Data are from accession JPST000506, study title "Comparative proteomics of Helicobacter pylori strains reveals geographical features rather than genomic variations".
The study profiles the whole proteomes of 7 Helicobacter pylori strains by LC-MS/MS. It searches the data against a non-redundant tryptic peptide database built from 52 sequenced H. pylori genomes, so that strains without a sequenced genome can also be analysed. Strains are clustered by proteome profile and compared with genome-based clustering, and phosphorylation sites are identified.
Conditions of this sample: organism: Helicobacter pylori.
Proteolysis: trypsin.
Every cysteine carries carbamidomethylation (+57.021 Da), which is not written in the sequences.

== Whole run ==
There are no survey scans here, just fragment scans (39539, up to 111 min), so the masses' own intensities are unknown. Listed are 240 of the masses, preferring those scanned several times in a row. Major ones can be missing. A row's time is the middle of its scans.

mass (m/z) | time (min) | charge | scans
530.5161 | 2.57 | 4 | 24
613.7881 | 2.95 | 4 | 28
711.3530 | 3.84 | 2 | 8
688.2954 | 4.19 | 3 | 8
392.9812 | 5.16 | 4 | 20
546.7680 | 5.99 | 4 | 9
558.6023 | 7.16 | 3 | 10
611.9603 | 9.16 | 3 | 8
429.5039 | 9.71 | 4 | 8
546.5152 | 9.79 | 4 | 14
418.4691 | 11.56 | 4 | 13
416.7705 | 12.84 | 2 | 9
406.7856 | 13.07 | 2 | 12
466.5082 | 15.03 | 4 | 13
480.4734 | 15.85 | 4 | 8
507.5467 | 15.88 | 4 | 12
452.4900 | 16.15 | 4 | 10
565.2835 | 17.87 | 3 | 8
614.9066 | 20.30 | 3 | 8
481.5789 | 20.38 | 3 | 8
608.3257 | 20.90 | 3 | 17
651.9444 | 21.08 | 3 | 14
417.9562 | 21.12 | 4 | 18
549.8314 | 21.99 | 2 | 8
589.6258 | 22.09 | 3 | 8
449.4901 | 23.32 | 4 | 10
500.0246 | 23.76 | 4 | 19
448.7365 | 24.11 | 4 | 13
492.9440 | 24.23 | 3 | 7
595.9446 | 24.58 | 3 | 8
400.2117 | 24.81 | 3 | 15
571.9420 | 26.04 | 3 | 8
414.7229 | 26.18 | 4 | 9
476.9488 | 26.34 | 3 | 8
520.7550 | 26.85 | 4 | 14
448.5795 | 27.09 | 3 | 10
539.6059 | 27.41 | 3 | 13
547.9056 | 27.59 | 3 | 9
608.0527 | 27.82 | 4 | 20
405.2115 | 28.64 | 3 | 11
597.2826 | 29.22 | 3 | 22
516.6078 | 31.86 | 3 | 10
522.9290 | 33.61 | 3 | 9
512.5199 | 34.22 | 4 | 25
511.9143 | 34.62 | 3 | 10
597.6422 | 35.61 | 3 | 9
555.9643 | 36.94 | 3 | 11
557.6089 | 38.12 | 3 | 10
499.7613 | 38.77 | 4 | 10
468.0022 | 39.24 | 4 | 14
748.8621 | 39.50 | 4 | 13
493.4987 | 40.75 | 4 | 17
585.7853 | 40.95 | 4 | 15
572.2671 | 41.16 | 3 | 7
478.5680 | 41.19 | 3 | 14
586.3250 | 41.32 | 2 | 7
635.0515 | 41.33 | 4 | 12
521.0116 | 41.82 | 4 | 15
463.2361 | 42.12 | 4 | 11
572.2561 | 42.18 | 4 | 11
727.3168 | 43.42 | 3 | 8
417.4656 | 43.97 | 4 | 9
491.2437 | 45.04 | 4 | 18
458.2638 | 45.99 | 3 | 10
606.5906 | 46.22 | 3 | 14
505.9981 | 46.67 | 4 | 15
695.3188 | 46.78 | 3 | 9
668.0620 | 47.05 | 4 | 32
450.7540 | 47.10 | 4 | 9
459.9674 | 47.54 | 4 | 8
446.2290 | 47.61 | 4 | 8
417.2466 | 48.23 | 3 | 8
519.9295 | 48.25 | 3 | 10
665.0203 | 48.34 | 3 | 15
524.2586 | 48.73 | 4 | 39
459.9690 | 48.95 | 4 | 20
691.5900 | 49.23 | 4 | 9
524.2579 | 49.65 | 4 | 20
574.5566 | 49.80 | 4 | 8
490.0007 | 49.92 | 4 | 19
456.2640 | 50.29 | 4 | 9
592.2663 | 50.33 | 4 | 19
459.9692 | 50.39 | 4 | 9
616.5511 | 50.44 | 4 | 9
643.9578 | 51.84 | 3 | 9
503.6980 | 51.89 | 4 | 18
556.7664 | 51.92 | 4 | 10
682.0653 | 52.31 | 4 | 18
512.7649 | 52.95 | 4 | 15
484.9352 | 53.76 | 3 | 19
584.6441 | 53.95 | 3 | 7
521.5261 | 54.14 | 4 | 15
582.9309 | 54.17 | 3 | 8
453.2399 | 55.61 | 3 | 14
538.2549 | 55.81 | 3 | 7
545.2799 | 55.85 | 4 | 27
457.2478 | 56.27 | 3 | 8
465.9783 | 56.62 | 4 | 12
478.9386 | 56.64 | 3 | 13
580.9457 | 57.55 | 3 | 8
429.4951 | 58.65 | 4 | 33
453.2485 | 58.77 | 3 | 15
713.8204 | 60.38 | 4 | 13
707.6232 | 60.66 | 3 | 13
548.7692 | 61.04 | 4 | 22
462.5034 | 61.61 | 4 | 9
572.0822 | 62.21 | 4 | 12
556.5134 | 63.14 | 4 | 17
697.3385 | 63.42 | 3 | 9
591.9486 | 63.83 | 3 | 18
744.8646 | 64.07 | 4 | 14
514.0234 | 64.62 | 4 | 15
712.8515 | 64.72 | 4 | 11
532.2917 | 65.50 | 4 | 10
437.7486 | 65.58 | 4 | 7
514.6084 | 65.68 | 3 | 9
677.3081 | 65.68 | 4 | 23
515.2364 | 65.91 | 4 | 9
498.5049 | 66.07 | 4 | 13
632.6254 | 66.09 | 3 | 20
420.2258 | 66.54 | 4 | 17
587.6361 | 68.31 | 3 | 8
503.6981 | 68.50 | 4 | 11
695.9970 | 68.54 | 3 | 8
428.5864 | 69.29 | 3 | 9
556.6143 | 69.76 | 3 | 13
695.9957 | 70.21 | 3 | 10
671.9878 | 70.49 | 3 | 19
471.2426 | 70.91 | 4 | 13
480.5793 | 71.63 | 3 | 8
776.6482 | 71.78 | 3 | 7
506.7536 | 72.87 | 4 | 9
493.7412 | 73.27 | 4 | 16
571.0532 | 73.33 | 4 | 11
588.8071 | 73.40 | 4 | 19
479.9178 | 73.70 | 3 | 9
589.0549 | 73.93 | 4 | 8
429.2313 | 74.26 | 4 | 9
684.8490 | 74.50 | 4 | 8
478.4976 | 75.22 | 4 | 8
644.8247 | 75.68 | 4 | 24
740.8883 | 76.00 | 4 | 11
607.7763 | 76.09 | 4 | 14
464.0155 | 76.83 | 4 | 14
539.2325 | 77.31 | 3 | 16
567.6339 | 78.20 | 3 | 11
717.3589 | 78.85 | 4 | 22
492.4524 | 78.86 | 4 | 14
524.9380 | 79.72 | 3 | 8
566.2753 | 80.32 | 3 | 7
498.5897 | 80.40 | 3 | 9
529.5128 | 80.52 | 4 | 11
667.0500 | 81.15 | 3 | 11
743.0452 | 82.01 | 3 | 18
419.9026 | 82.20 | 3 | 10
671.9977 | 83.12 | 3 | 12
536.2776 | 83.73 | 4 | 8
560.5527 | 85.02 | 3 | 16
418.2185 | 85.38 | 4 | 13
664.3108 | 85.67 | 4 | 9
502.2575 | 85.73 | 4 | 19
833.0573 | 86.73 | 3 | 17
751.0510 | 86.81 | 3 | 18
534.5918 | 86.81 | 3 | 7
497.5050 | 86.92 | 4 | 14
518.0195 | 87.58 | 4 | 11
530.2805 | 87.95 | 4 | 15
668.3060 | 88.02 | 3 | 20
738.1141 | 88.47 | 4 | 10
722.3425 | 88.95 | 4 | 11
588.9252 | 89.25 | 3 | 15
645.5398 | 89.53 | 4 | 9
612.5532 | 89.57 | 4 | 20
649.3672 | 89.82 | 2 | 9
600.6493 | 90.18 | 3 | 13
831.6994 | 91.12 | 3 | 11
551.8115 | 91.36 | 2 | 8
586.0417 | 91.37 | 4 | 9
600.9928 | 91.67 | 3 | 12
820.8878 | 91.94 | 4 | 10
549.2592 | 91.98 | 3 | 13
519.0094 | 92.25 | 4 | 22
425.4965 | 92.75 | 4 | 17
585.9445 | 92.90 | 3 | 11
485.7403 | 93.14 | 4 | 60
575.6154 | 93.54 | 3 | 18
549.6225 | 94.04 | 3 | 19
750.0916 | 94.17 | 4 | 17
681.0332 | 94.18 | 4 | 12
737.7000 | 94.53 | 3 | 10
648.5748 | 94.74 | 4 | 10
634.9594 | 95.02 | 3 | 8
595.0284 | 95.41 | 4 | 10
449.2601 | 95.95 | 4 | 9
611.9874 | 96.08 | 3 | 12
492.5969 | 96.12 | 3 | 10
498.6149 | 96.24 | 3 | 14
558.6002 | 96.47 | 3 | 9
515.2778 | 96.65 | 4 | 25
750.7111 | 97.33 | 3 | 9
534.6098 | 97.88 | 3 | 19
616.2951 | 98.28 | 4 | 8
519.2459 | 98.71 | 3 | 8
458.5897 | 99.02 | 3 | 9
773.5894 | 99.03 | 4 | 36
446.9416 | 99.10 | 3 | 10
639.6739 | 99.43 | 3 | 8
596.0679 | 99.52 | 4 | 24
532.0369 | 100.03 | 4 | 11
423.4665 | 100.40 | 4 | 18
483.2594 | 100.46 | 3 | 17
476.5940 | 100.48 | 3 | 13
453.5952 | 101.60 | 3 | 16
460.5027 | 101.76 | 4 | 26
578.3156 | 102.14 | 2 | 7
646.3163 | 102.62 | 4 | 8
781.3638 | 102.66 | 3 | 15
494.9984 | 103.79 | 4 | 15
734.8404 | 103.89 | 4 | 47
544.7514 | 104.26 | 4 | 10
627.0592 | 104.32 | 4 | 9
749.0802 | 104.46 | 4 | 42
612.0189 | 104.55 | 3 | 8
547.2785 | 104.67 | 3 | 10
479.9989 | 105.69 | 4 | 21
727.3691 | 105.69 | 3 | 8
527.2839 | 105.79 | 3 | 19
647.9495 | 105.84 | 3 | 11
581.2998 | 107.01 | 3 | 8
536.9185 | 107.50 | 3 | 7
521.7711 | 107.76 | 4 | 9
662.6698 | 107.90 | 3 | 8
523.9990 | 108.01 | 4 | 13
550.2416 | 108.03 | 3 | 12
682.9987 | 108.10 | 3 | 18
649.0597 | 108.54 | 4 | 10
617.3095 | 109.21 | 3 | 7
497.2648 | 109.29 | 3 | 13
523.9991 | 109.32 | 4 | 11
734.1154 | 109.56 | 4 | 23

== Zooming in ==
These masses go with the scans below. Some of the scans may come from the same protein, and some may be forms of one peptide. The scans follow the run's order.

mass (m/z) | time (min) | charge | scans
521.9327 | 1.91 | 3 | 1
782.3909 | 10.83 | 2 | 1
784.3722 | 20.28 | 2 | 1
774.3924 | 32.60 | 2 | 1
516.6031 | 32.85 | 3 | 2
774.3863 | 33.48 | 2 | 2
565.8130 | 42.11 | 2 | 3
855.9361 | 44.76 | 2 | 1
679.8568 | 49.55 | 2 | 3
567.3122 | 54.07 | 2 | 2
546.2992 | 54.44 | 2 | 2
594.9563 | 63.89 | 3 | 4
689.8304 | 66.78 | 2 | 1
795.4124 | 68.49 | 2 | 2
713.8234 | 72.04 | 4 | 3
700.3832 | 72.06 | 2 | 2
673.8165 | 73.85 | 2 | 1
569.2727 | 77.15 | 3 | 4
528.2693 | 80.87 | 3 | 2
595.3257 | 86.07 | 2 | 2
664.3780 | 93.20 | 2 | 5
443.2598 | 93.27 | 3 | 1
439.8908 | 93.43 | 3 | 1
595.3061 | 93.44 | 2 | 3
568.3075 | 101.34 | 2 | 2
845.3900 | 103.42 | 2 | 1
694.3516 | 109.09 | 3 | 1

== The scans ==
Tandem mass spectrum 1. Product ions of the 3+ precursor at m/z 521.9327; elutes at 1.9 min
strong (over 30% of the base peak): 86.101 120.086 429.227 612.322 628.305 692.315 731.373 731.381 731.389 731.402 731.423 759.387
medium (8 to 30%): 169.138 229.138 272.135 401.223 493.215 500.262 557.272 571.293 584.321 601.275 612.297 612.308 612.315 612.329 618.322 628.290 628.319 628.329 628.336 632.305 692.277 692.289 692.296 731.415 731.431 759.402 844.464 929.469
Marked peaks: 493.22 -> y4 | 692.32 -> y7 | 401.22 -> b3 | 612.33 -> b5 | 759.40 -> b6 | 929.47 -> b8 | 272.14 -> y2-17 | 500.26 -> y5-64 | 571.29 -> y6-64 | 628.32 -> y7-64 | 731.40 -> a6
Proposed peptide: LMRPNFIGAAGM[Oxidation]NR
Estimated confidence: highly likely, 90%
From: Fumarate reductase iron-sulfur subunit (frdB, A0A0B2EXE0)

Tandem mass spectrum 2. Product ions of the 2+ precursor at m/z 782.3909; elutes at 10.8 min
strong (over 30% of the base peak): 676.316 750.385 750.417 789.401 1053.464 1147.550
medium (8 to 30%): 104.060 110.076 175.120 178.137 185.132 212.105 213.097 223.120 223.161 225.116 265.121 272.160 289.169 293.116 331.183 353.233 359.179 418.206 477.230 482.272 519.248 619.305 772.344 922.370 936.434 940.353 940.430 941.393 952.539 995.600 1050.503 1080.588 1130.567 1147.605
Marked peaks: 175.12 -> y1 | 289.17 -> y2 | 477.23 -> y4 | 619.31 -> y6 | 676.32 -> y7 | 789.40 -> y8 | 1050.50 -> y10 | 1147.55 -> y11 | 1130.57 -> y11-17 | 353.23 -> b3-64 | 952.54 -> b9-64 | 1080.59 -> b11-64
Proposed peptide: LM[Oxidation]RPNFIGAAGMNR
Estimated confidence: almost certain, 99%
From: Fumarate reductase iron-sulfur subunit (frdB, A0A0B2EXE0)

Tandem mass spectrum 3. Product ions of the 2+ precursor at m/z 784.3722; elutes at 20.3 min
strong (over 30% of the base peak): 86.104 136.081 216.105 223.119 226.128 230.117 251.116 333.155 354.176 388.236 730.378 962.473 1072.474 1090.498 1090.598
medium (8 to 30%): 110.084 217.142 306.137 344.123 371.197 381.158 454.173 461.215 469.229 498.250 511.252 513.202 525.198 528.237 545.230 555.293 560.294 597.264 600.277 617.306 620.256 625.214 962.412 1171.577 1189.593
Marked peaks: 388.24 -> y3 | 617.31 -> y5 | 730.38 -> y6 | 962.47 -> y8 | 1090.50 -> y10 | 1189.59 -> y11 | 216.11 -> b3 | 371.20 -> y3-17 | 600.28 -> y5-17 | 1171.58 -> y11-18 | 230.12 -> internal GAT | 344.12 -> internal NDN
Proposed peptide: GASYVGATMINDNVR
Estimated confidence: almost certain, 99%
From: Lipoprotein (B0X41_01330, A0AB36KH28)

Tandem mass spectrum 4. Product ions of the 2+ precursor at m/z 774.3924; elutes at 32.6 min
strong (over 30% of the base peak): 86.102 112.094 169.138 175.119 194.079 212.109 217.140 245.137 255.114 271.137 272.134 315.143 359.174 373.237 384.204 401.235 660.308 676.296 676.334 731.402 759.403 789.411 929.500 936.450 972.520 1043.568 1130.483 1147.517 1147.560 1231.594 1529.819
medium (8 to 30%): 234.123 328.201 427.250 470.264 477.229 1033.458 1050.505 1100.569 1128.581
Relative to scan 2, the neutral mass is about 16.00 Da lighter. The peaks in common include scan 2's y1, y4, y8, y10 and y11.
Marked peaks: 175.12 -> y1 | 477.23 -> y4 | 676.33 -> y7 | 789.41 -> y8 | 936.45 -> y9 | 1050.51 -> y10 | 1147.56 -> y11 | 245.14 -> b2 | 401.24 -> b3 | 759.40 -> b6 | 929.50 -> b8 | 1128.58 -> b11 | 272.13 -> y2-17 | 1033.46 -> y10-17 | 384.20 -> b3-17 | 217.14 -> a2 | 373.24 -> a3 | 731.40 -> a6 | 359.17 -> internal PNF
Proposed peptide: LMRPNFIGAAGMNR
Estimated confidence: almost certain, 99%
From: Fumarate reductase iron-sulfur subunit (frdB, A0A0B2EXE0)

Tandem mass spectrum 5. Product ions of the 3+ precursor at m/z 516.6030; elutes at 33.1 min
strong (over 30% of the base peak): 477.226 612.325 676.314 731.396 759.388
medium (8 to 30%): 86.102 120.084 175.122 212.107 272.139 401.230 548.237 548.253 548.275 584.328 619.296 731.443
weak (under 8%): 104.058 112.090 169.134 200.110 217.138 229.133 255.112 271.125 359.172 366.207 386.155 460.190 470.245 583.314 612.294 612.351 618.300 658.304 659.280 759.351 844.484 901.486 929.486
The same neutral mass as scan 4, at another charge. The peaks in common include that scan's b3, b6, b8, y1 and y4.
Marked peaks: 175.12 -> y1 | 477.23 -> y4 | 548.25 -> y5 | 619.30 -> y6 | 676.31 -> y7 | 401.23 -> b3 | 612.33 -> b5 | 759.39 -> b6 | 929.49 -> b8 | 272.14 -> y2-17 | 460.19 -> y4-17 | 659.28 -> y7-17 | 217.14 -> a2 | 584.33 -> a5 | 731.40 -> a6 | 359.17 -> internal PNF
Proposed peptide: LMRPNFIGAAGMNR
Estimated confidence: almost certain, 99%
From: Fumarate reductase iron-sulfur subunit (frdB, A0A0B2EXE0)

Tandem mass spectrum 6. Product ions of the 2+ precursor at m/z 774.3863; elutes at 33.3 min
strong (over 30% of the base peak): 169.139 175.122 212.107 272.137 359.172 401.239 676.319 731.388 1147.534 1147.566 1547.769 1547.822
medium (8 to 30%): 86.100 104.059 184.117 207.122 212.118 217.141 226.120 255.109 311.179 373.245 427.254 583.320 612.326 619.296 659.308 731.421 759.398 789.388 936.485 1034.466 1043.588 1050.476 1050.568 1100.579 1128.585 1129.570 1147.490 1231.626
The same precursor as scan 4. Recurring here: scan 4's b3, b6, b11, y1, y7 and y11.
Marked peaks: 175.12 -> y1 | 619.30 -> y6 | 676.32 -> y7 | 789.39 -> y8 | 936.49 -> y9 | 1050.48 -> y10 | 1147.57 -> y11 | 401.24 -> b3 | 612.33 -> b5 | 759.40 -> b6 | 1128.59 -> b11 | 272.14 -> y2-17 | 659.31 -> y7-17 | 217.14 -> a2 | 373.25 -> a3 | 359.17 -> internal PNF | 1129.57 -> b11 iso1
Proposed peptide: LMRPNFIGAAGMNR
Estimated confidence: almost certain, 99%
From: Fumarate reductase iron-sulfur subunit (frdB, A0A0B2EXE0)

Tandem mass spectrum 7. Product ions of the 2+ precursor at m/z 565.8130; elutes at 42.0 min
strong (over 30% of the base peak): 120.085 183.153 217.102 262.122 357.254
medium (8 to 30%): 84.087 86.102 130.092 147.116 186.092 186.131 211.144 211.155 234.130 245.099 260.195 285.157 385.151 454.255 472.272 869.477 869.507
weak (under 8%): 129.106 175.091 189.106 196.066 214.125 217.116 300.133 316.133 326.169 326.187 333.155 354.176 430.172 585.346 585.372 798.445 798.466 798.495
Marked peaks: 147.12 -> y1 | 260.20 -> y2 | 357.25 -> y3 | 472.27 -> y4 | 585.37 -> y5 | 798.47 -> y7 | 869.51 -> y8 | 262.12 -> b2 | 333.16 -> b3 | 454.26 -> y4-18 | 245.10 -> b2-17 | 316.13 -> b3-17 | 430.17 -> b4-17 | 120.09 -> a1 | 234.13 -> a2 | 183.15 -> internal PI-28 | 211.14 -> internal PI | 285.16 -> internal ANV | 300.13 -> internal NAN | 326.17 -> internal IDP
Proposed peptide: FNANVIDPIK
Estimated confidence: almost certain, 99%
From: Restriction endonuclease (B0X41_02130, A0AB36KDR6)

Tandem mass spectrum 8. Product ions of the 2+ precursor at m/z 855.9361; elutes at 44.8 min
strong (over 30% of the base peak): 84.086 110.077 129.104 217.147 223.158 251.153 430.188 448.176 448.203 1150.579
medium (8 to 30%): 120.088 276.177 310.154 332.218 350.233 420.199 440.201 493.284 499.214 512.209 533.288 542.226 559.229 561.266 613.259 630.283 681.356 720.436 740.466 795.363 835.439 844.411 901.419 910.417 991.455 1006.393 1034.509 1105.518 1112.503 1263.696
Marked peaks: 720.44 -> y6 | 835.44 -> y7 | 1150.58 -> y10 | 1263.70 -> y11 | 448.20 -> b3 | 561.27 -> b4 | 991.46 -> b8 | 1105.52 -> b9 | 129.10 -> y1-18 | 1034.51 -> y9-17 | 430.19 -> b3-18 | 420.20 -> a3 | 533.29 -> a4
Proposed peptide: FYHLVTDDNLAFKK
Estimated confidence: highly likely, 90%
From: Restriction endonuclease (B0X41_02130, A0AB36KDR6)

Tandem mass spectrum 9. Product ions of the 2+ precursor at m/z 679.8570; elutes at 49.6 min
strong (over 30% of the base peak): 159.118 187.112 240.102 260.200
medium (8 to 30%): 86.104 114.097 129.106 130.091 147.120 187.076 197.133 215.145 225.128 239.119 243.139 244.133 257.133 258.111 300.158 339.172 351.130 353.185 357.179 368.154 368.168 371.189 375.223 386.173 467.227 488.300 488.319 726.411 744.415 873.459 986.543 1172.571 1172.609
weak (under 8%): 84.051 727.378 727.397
Marked peaks: 260.20 -> y2 | 375.22 -> y3 | 488.30 -> y4 | 744.42 -> y6 | 873.46 -> y7 | 986.54 -> y8 | 1172.61 -> y10 | 187.11 -> b2 | 244.13 -> b3 | 130.09 -> y1-17 | 726.41 -> y6-18 | 727.40 -> y6-17 | 159.12 -> a2 | 258.11 -> internal EQ | 300.16 -> internal GEL | 353.19 -> internal LEQ-18 | 357.18 -> internal QID | 371.19 -> internal LEQ
Proposed peptide: SVGELEQQIDLK
Estimated confidence: almost certain, 99%
From: a variant or close relative of Serine--tRNA ligase (serS, A0ABD7CET9)

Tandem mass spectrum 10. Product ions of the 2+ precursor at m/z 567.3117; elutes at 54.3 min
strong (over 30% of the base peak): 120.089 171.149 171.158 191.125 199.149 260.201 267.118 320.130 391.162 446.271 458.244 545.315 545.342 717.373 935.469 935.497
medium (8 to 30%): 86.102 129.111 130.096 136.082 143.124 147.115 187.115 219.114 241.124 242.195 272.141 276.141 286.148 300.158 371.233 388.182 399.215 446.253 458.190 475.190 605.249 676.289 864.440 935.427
Marked peaks: 147.12 -> y1 | 260.20 -> y2 | 446.25 -> y4 | 545.34 -> y5 | 717.37 -> y7 | 864.44 -> y8 | 935.50 -> y9 | 199.15 -> b2 | 371.23 -> y3-18 | 171.15 -> a2 | 242.20 -> a3 | 276.14 -> internal AFG | 286.15 -> internal VGE | 300.16 -> internal GEL | 320.13 -> internal FGD | 391.16 -> internal AFGD
Proposed peptide: VVAFGDVGELK
Estimated confidence: almost certain, 99%
From: ABC transporter ATP-binding protein (AM496_04170, A0ABD4B5N0)

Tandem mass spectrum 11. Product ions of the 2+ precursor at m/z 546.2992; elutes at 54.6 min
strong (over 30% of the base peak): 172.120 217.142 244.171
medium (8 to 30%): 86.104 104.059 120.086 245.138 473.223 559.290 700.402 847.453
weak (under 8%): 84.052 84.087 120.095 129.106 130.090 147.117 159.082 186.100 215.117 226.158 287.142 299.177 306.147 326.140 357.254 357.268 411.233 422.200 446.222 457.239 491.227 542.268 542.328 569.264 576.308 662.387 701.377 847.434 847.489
Marked peaks: 147.12 -> y1 | 244.17 -> y2 | 357.25 -> y3 | 542.33 -> y5 | 700.40 -> y7 | 847.45 -> y8 | 245.14 -> b2 | 129.11 -> y1-18 | 130.09 -> y1-17 | 226.16 -> y2-18 | 217.14 -> a2 | 287.14 -> internal TGQ | 299.18 -> internal GQL | 306.15 -> internal FGT
Proposed peptide: MLFGTGQLPK
Estimated confidence: almost certain, 99%
From: Serine--tRNA ligase (serS, A0ABD7CET9)

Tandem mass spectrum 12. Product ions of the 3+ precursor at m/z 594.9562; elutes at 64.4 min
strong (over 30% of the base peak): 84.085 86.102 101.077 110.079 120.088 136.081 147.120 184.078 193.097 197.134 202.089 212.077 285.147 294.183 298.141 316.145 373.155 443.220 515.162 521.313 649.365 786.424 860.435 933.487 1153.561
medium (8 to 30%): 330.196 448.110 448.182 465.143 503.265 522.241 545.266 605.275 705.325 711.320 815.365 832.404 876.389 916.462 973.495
Marked peaks: 294.18 -> y2 | 521.31 -> y4 | 649.37 -> y5 | 786.42 -> y6 | 933.49 -> y7 | 1153.56 -> y9 | 202.09 -> b2 | 916.46 -> y7-17 | 184.08 -> b2-18 | 503.27 -> internal QNIF
Proposed peptide: SNNNSIGYFHQNIFK
Estimated confidence: almost certain, 99%
From: Restriction endonuclease (B0X41_02130, A0AB36KDR6)

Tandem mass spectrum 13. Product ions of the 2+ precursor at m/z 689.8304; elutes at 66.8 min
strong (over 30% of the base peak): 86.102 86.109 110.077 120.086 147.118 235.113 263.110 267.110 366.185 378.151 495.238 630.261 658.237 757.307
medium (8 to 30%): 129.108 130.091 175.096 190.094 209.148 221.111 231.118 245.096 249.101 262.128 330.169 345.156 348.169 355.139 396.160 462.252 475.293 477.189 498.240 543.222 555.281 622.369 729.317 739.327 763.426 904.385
Marked peaks: 147.12 -> y1 | 475.29 -> y4 | 622.37 -> y5 | 263.11 -> b2 | 658.24 -> b5 | 757.31 -> b6 | 904.39 -> b7 | 130.09 -> y1-17 | 245.10 -> b2-18 | 739.33 -> b6-18 | 235.11 -> a2 | 630.26 -> a5 | 348.17 -> internal EHV-18 | 366.19 -> internal EHV | 396.16 -> internal EEH | 543.22 -> internal FEEH
Proposed peptide: DFEEHVFNTIK
Estimated confidence: almost certain, 99%
From: Restriction endonuclease (B0X41_02130, A0AB36KDR6)

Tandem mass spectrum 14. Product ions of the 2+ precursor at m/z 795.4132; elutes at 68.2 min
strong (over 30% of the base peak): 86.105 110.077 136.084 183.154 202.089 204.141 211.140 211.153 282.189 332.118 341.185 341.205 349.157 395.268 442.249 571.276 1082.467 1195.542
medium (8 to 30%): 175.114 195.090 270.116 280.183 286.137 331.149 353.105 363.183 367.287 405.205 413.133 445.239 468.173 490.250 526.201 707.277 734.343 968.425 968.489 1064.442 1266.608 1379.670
Marked peaks: 204.14 -> y2 | 341.19 -> y3 | 442.25 -> y4 | 571.28 -> y5 | 734.34 -> y6 | 968.43 -> y8 | 1082.47 -> y9 | 1195.54 -> y10 | 1266.61 -> y11 | 1379.67 -> y12 | 211.14 -> b2 | 395.27 -> b4 | 1064.44 -> y9-18 | 183.15 -> a2
Proposed peptide: IPLAINSFYETHGK
Estimated confidence: almost certain, 99%
From: Hop family outer membrane protein HopJ/HopK (hopJ, A0AAE7PEZ4)

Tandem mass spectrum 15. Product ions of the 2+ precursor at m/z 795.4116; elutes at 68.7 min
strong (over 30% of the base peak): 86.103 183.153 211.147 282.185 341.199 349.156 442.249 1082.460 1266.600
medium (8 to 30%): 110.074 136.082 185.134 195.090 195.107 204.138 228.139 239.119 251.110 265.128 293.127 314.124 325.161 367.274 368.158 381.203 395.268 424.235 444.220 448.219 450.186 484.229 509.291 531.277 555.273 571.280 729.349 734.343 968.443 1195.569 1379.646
The same precursor as scan 14. Shared peaks include that scan's y4, y5, y6, y8, y9, y10, y11 and y12.
Marked peaks: 204.14 -> y2 | 341.20 -> y3 | 442.25 -> y4 | 571.28 -> y5 | 734.34 -> y6 | 968.44 -> y8 | 1082.46 -> y9 | 1195.57 -> y10 | 1266.60 -> y11 | 1379.65 -> y12 | 211.15 -> b2 | 395.27 -> b4 | 424.24 -> y4-18 | 183.15 -> a2 | 367.27 -> a4 | 195.09 -> internal HG | 282.19 -> internal PLA | 368.16 -> internal ETH | 110.07 -> imm H
Proposed peptide: IPLAINSFYETHGK
Estimated confidence: almost certain, 99%
From: Hop family outer membrane protein HopJ/HopK (hopJ, A0AAE7PEZ4)

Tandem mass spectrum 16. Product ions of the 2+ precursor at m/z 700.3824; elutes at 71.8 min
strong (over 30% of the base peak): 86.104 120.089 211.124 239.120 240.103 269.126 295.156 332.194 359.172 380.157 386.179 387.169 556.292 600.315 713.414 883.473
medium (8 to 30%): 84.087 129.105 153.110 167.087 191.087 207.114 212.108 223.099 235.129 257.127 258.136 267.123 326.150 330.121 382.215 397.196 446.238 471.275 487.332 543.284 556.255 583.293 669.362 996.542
Marked peaks: 332.19 -> y4 | 446.24 -> y5 | 543.28 -> y6 | 600.32 -> y7 | 713.41 -> y8 | 257.13 -> b2 | 129.11 -> y1-18 | 583.29 -> y7-17 | 239.12 -> b2-18 | 240.10 -> b2-17 | 386.18 -> b3-18 | 387.17 -> b3-17 | 556.29 -> b5-18 | 669.36 -> b6-18 | 212.11 -> internal PN | 269.13 -> internal GPN | 326.15 -> internal GPNG | 382.22 -> internal LGPN
Proposed peptide: QQFIGLLGPNGAGK
Estimated confidence: almost certain, 99%
From: ABC transporter ATP-binding protein (AM496_04170, A0ABD4B5N0)

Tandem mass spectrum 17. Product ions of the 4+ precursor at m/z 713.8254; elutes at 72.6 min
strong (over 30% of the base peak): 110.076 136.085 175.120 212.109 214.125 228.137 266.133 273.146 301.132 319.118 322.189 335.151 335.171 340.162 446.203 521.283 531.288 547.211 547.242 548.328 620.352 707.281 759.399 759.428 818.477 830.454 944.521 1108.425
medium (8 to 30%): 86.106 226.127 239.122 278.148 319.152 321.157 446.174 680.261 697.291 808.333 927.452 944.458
Marked peaks: no assignments
Proposed peptide: unidentified

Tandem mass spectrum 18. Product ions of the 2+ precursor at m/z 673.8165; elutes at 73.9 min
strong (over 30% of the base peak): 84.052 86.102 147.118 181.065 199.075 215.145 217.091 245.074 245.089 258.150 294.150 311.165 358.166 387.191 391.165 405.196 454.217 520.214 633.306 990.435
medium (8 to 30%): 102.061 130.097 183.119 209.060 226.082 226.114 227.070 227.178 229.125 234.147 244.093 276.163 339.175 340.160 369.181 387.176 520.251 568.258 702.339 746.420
Marked peaks: 147.12 -> y1 | 276.16 -> y2 | 405.20 -> y3 | 520.21 -> y4 | 633.31 -> y5 | 746.42 -> y6 | 990.44 -> y8 | 244.09 -> b2 | 258.15 -> y2-18 | 387.19 -> y3-18 | 226.08 -> b2-18 | 227.07 -> b2-17 | 339.18 -> b3-18 | 340.16 -> b3-17 | 358.17 -> internal LDE
Proposed peptide: ENLDEILDEEK
Estimated confidence: almost certain, 99%
From: Pseudouridine synthase (EGM89_01375, A0AB74KN35)

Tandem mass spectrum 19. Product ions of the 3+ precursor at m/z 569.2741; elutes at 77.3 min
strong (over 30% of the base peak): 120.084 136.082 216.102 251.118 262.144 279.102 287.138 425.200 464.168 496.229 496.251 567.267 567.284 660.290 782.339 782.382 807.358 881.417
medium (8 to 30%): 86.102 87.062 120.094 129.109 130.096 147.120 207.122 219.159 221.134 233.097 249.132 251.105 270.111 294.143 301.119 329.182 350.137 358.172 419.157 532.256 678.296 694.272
Marked peaks: no assignments
Proposed peptide: not identified

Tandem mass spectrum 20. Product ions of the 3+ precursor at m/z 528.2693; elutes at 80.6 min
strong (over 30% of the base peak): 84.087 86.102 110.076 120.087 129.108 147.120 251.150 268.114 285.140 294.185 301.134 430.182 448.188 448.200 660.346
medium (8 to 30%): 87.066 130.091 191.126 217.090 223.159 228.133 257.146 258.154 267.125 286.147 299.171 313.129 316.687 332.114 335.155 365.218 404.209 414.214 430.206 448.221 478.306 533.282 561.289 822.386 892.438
Marked peaks: 294.19 -> y2 | 365.22 -> y3 | 478.31 -> y4 | 822.39 -> y7 | 448.20 -> b3 | 561.29 -> b4 | 660.35 -> b5 | 130.09 -> y1-17 | 430.18 -> b3-18 | 533.28 -> a4 | 299.17 -> internal NLA | 332.11 -> internal TDD | 414.21 -> internal YHL
Proposed peptide: FYHLVTDDNLAFK
Estimated confidence: almost certain, 98%
From: Restriction endonuclease (B0X41_02130, A0AB36KDR6)

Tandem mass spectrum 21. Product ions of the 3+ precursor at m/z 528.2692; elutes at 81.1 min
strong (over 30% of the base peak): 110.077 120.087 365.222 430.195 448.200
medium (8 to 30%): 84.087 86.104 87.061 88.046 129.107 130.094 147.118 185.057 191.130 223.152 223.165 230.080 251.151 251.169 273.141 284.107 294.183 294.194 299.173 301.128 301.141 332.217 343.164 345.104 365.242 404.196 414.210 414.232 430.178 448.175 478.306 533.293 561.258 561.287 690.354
Same precursor as scan 20. The peaks in common include scan 20's b3, b4, y2, y3 and y4.
Marked peaks: 294.18 -> y2 | 365.22 -> y3 | 478.31 -> y4 | 448.20 -> b3 | 561.29 -> b4 | 690.35 -> y6-17 | 430.20 -> b3-18 | 533.29 -> a4 | 299.17 -> internal NLA | 343.16 -> internal DNL | 345.10 -> internal DDN | 414.21 -> internal YHL
Proposed peptide: FYHLVTDDNLAFK
Estimated confidence: almost certain, 99%
From: Restriction endonuclease (B0X41_02130, A0AB36KDR6)

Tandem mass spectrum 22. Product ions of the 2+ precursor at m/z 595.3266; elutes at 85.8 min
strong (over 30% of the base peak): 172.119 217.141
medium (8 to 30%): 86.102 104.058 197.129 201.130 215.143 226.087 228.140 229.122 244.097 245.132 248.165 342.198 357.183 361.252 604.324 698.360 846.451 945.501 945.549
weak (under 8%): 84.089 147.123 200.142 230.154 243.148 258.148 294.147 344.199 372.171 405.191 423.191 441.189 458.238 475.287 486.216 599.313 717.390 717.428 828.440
Marked peaks: 248.17 -> y2 | 361.25 -> y3 | 475.29 -> y4 | 604.32 -> y5 | 717.43 -> y6 | 846.45 -> y7 | 945.55 -> y8 | 245.13 -> b2 | 344.20 -> b3 | 230.15 -> y2-18 | 294.15 -> y5-17^2+ | 828.44 -> y7-18 | 217.14 -> a2 | 197.13 -> internal LT-18 | 215.14 -> internal LT | 229.12 -> internal VE | 244.10 -> internal EN | 342.20 -> internal LVE | 357.18 -> internal IEN | 372.17 -> internal EIE | 486.22 -> internal EIEN
Proposed peptide: MLVEIENLTK
Estimated confidence: more likely than not, 65%
Alternatives: MIVEIENLTK (less likely, 35%)
The sequence fits with Ile and with Leu.
From: ABC transporter ATP-binding protein (AM496_04170, A0ABD4B5N0)

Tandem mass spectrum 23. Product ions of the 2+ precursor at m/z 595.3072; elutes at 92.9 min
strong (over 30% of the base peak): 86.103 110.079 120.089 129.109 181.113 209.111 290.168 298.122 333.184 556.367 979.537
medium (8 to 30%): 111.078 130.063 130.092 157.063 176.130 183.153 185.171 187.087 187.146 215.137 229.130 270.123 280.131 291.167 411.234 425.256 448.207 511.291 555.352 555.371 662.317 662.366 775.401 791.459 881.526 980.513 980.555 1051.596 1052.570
Marked peaks: 333.18 -> y3 | 448.21 -> y4 | 662.32 -> y6 | 775.40 -> y7 | 298.12 -> b2-18
Proposed peptide: EWVITLDGEK
Estimated confidence: highly likely, 90%
From: Restriction endonuclease (B0X41_02130, A0AB36KDR6)

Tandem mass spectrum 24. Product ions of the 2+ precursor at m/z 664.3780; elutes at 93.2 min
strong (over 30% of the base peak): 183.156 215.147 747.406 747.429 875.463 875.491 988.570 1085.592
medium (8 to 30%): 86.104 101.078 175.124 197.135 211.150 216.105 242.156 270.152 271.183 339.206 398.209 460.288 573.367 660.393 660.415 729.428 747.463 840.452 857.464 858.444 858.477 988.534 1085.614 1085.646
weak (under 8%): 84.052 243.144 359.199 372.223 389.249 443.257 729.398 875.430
Marked peaks: 175.12 -> y1 | 389.25 -> y3 | 460.29 -> y4 | 573.37 -> y5 | 660.42 -> y6 | 747.43 -> y7 | 875.49 -> y8 | 988.57 -> y9 | 1085.65 -> y10 | 271.18 -> y2-17 | 372.22 -> y3-17 | 443.26 -> y4-17 | 729.43 -> y7-18 | 857.46 -> y8-18 | 858.48 -> y8-17 | 339.21 -> internal PLQ
Proposed peptide: ELPLQSSIATLR
Estimated confidence: almost certain, 99%
From: Fumarate reductase iron-sulfur subunit (frdB, A0A0B2EXE0)

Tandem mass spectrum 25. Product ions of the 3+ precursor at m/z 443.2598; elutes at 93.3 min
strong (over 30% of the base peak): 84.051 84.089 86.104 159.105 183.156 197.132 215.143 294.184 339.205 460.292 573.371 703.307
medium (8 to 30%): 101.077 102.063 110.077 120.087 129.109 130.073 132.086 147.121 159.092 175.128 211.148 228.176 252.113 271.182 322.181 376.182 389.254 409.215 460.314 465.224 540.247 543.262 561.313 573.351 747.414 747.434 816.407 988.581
The same neutral mass as scan 24, at another charge and at about the same time. Shared peaks include scan 24's y3, y4, y5, y7 and y9.
Marked peaks: 389.25 -> y3 | 460.29 -> y4 | 573.37 -> y5 | 747.43 -> y7 | 988.58 -> y9 | 271.18 -> y2-17 | 322.18 -> b3-18 | 215.14 -> a2 | 339.21 -> internal PLQ
Proposed peptide: ELPLQSSIATLR
Estimated confidence: highly likely, 90%
From: Fumarate reductase iron-sulfur subunit (frdB, A0A0B2EXE0)

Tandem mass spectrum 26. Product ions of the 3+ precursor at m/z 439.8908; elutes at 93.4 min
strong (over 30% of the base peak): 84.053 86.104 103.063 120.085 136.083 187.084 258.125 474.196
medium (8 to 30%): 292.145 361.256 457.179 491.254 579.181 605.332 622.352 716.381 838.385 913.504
Marked peaks: 361.26 -> y3 | 622.35 -> y5 | 913.50 -> y7 | 605.33 -> y5-17
Proposed peptide: GEAFYQNFTLK
Estimated confidence: highly likely, 90%
From: Lipoprotein (B0X41_01330, A0AB36KH28)

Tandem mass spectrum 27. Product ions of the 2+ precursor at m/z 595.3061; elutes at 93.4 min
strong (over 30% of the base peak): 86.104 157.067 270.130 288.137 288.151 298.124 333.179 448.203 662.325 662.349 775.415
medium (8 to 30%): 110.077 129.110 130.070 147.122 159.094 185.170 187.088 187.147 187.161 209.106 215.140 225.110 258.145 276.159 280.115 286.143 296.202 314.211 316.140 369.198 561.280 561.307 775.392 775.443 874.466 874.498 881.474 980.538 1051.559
The same precursor as scan 23. Recurring here: that scan's y3, y4, y6 and y7.
Marked peaks: 276.16 -> y2 | 333.18 -> y3 | 448.20 -> y4 | 561.28 -> y5 | 662.33 -> y6 | 775.42 -> y7 | 874.50 -> y8 | 316.14 -> b2 | 258.15 -> y2-18 | 298.12 -> b2-18 | 288.14 -> a2 | 187.15 -> internal IT-28 | 215.14 -> internal IT | 286.14 -> internal LDG | 296.20 -> internal VIT-18 | 314.21 -> internal VIT | 159.09 -> imm W
Proposed peptide: EWVITLDGEK
Estimated confidence: almost certain, 99%
From: Restriction endonuclease (B0X41_02130, A0AB36KDR6)

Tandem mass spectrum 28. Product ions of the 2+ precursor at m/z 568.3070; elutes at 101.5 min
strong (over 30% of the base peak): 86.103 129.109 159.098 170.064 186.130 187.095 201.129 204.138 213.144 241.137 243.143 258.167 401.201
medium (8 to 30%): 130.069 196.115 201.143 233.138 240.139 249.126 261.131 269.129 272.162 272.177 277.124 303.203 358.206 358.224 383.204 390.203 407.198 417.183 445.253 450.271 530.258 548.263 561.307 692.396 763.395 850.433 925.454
Marked peaks: 204.14 -> y2 | 303.20 -> y3 | 450.27 -> y4 | 692.40 -> y6 | 561.31 -> y5-18 | 159.10 -> a1 | 258.17 -> a2 | 272.16 -> internal SAI | 390.20 -> internal IEF | 401.20 -> internal SAIE
Proposed peptide: WVSAIEFVGK
Estimated confidence: highly likely, 90%
From: IceA1 (iceA1, Q8VQ95)

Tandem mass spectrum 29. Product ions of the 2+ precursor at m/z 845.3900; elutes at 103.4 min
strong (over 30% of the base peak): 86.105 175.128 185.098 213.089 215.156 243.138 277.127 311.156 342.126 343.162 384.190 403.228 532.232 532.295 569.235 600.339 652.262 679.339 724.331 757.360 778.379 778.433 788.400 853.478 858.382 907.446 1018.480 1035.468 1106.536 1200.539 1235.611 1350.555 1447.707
Marked peaks: 403.23 -> y3 | 679.34 -> y5 | 778.43 -> y6 | 907.45 -> y7 | 1106.54 -> y9 | 1235.61 -> y10 | 1447.71 -> y12 | 724.33 -> y12^2+ | 243.14 -> b2 | 1018.48 -> y8-17 | 342.13 -> internal EPD
Proposed peptide: IEPDEAQEVFELDR
Estimated confidence: almost certain, 99%
From: Fumarate reductase iron-sulfur subunit (frdB, A0A0B2EXE0)

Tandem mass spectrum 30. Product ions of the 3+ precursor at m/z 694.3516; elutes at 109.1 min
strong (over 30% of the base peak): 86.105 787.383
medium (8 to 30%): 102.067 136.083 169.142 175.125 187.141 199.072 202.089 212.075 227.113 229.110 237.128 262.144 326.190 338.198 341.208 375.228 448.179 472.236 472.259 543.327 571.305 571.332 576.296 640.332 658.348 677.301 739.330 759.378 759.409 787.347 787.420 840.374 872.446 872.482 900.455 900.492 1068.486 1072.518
Marked peaks: 262.14 -> y2 | 375.23 -> y3 | 576.30 -> y5 | 1068.49 -> y9 | 472.26 -> b4 | 571.33 -> b5 | 658.35 -> b6 | 787.38 -> b7 | 900.49 -> b8 | 472.24 -> y4-17 | 227.11 -> b2-17 | 326.19 -> b3-17 | 640.33 -> b6-18 | 543.33 -> a5 | 759.41 -> a7 | 872.48 -> a8
Proposed peptide: SRVEVSEILNNTYSNLDK
Estimated confidence: almost certain, 99%
From: Lipoprotein (B0X41_01330, A0AB36KH28)

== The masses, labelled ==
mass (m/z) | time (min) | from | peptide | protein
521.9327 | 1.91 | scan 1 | LMRPNFIGAAGM[Oxidation]NR | frdB
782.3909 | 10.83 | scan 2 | LM[Oxidation]RPNFIGAAGMNR | frdB
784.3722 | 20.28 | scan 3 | GASYVGATMINDNVR | Lipoprotein (A0AB36KH28)
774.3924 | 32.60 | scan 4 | LMRPNFIGAAGMNR | frdB
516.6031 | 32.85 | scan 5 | LMRPNFIGAAGMNR | frdB
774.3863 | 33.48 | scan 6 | LMRPNFIGAAGMNR | frdB
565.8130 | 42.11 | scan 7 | FNANVIDPIK | Restriction endonuclease (A0AB36KDR6)
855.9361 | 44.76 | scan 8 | FYHLVTDDNLAFKK | Restriction endonuclease (A0AB36KDR6)
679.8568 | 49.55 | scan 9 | SVGELEQQIDLK | a variant or close relative of serS
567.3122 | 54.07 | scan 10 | VVAFGDVGELK | ABC transporter ATP-binding protein (A0ABD4B5N0)
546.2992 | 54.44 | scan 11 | MLFGTGQLPK | serS
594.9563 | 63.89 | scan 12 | SNNNSIGYFHQNIFK | Restriction endonuclease (A0AB36KDR6)
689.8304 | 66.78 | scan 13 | DFEEHVFNTIK | Restriction endonuclease (A0AB36KDR6)
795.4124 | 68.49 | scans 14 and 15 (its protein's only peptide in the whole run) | IPLAINSFYETHGK | hopJ (rests on one peptide)
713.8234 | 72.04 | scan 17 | unassigned | -
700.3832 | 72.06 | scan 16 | QQFIGLLGPNGAGK | ABC transporter ATP-binding protein (A0ABD4B5N0)
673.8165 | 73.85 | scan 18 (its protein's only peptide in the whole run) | ENLDEILDEEK | Pseudouridine synthase (A0AB74KN35) (rests on one peptide)
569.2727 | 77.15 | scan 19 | unassigned | -
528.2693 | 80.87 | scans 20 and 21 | FYHLVTDDNLAFK | Restriction endonuclease (A0AB36KDR6)
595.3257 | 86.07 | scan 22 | MLVEIENLTK (I or L uncertain) | ABC transporter ATP-binding protein (A0ABD4B5N0)
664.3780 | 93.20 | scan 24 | ELPLQSSIATLR | frdB
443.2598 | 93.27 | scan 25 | ELPLQSSIATLR | frdB
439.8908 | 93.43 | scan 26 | GEAFYQNFTLK | Lipoprotein (A0AB36KH28)
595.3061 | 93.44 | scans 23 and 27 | EWVITLDGEK | Restriction endonuclease (A0AB36KDR6)
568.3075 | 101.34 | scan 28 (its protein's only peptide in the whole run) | WVSAIEFVGK | iceA1 (rests on one peptide)
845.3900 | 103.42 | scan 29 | IEPDEAQEVFELDR | frdB
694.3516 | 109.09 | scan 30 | SRVEVSEILNNTYSNLDK | Lipoprotein (A0AB36KH28)

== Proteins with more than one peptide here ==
- Scans 1, 2, 4, 5, 6, 24, 25 and 29: 3 peptides of Fumarate reductase iron-sulfur subunit (frdB, A0A0B2EXE0). These scans cover residues 140-153, 168-181 and 224-235 of its 245 residues.
- Scans 3, 26 and 30: 3 peptides of Lipoprotein (B0X41_01330, A0AB36KH28). These scans cover residues 96-110, 181-198 and 299-309 of its 469 residues.
- Scans 7, 8, 12, 13, 20, 21, 23 and 27: 6 peptides of Restriction endonuclease (B0X41_02130, A0AB36KDR6). These scans cover residues 14-24, 38-47, 74-88, 160-169 and 184-197 of its 255 residues.
- Scans 9 and 11: 2 peptides of Serine--tRNA ligase (serS, A0ABD7CET9) or of its close relatives.
- Scans 10, 16 and 22: 3 peptides of ABC transporter ATP-binding protein (AM496_04170, A0ABD4B5N0). These scans cover residues 1-10, 28-41 and 203-213 of its 228 residues.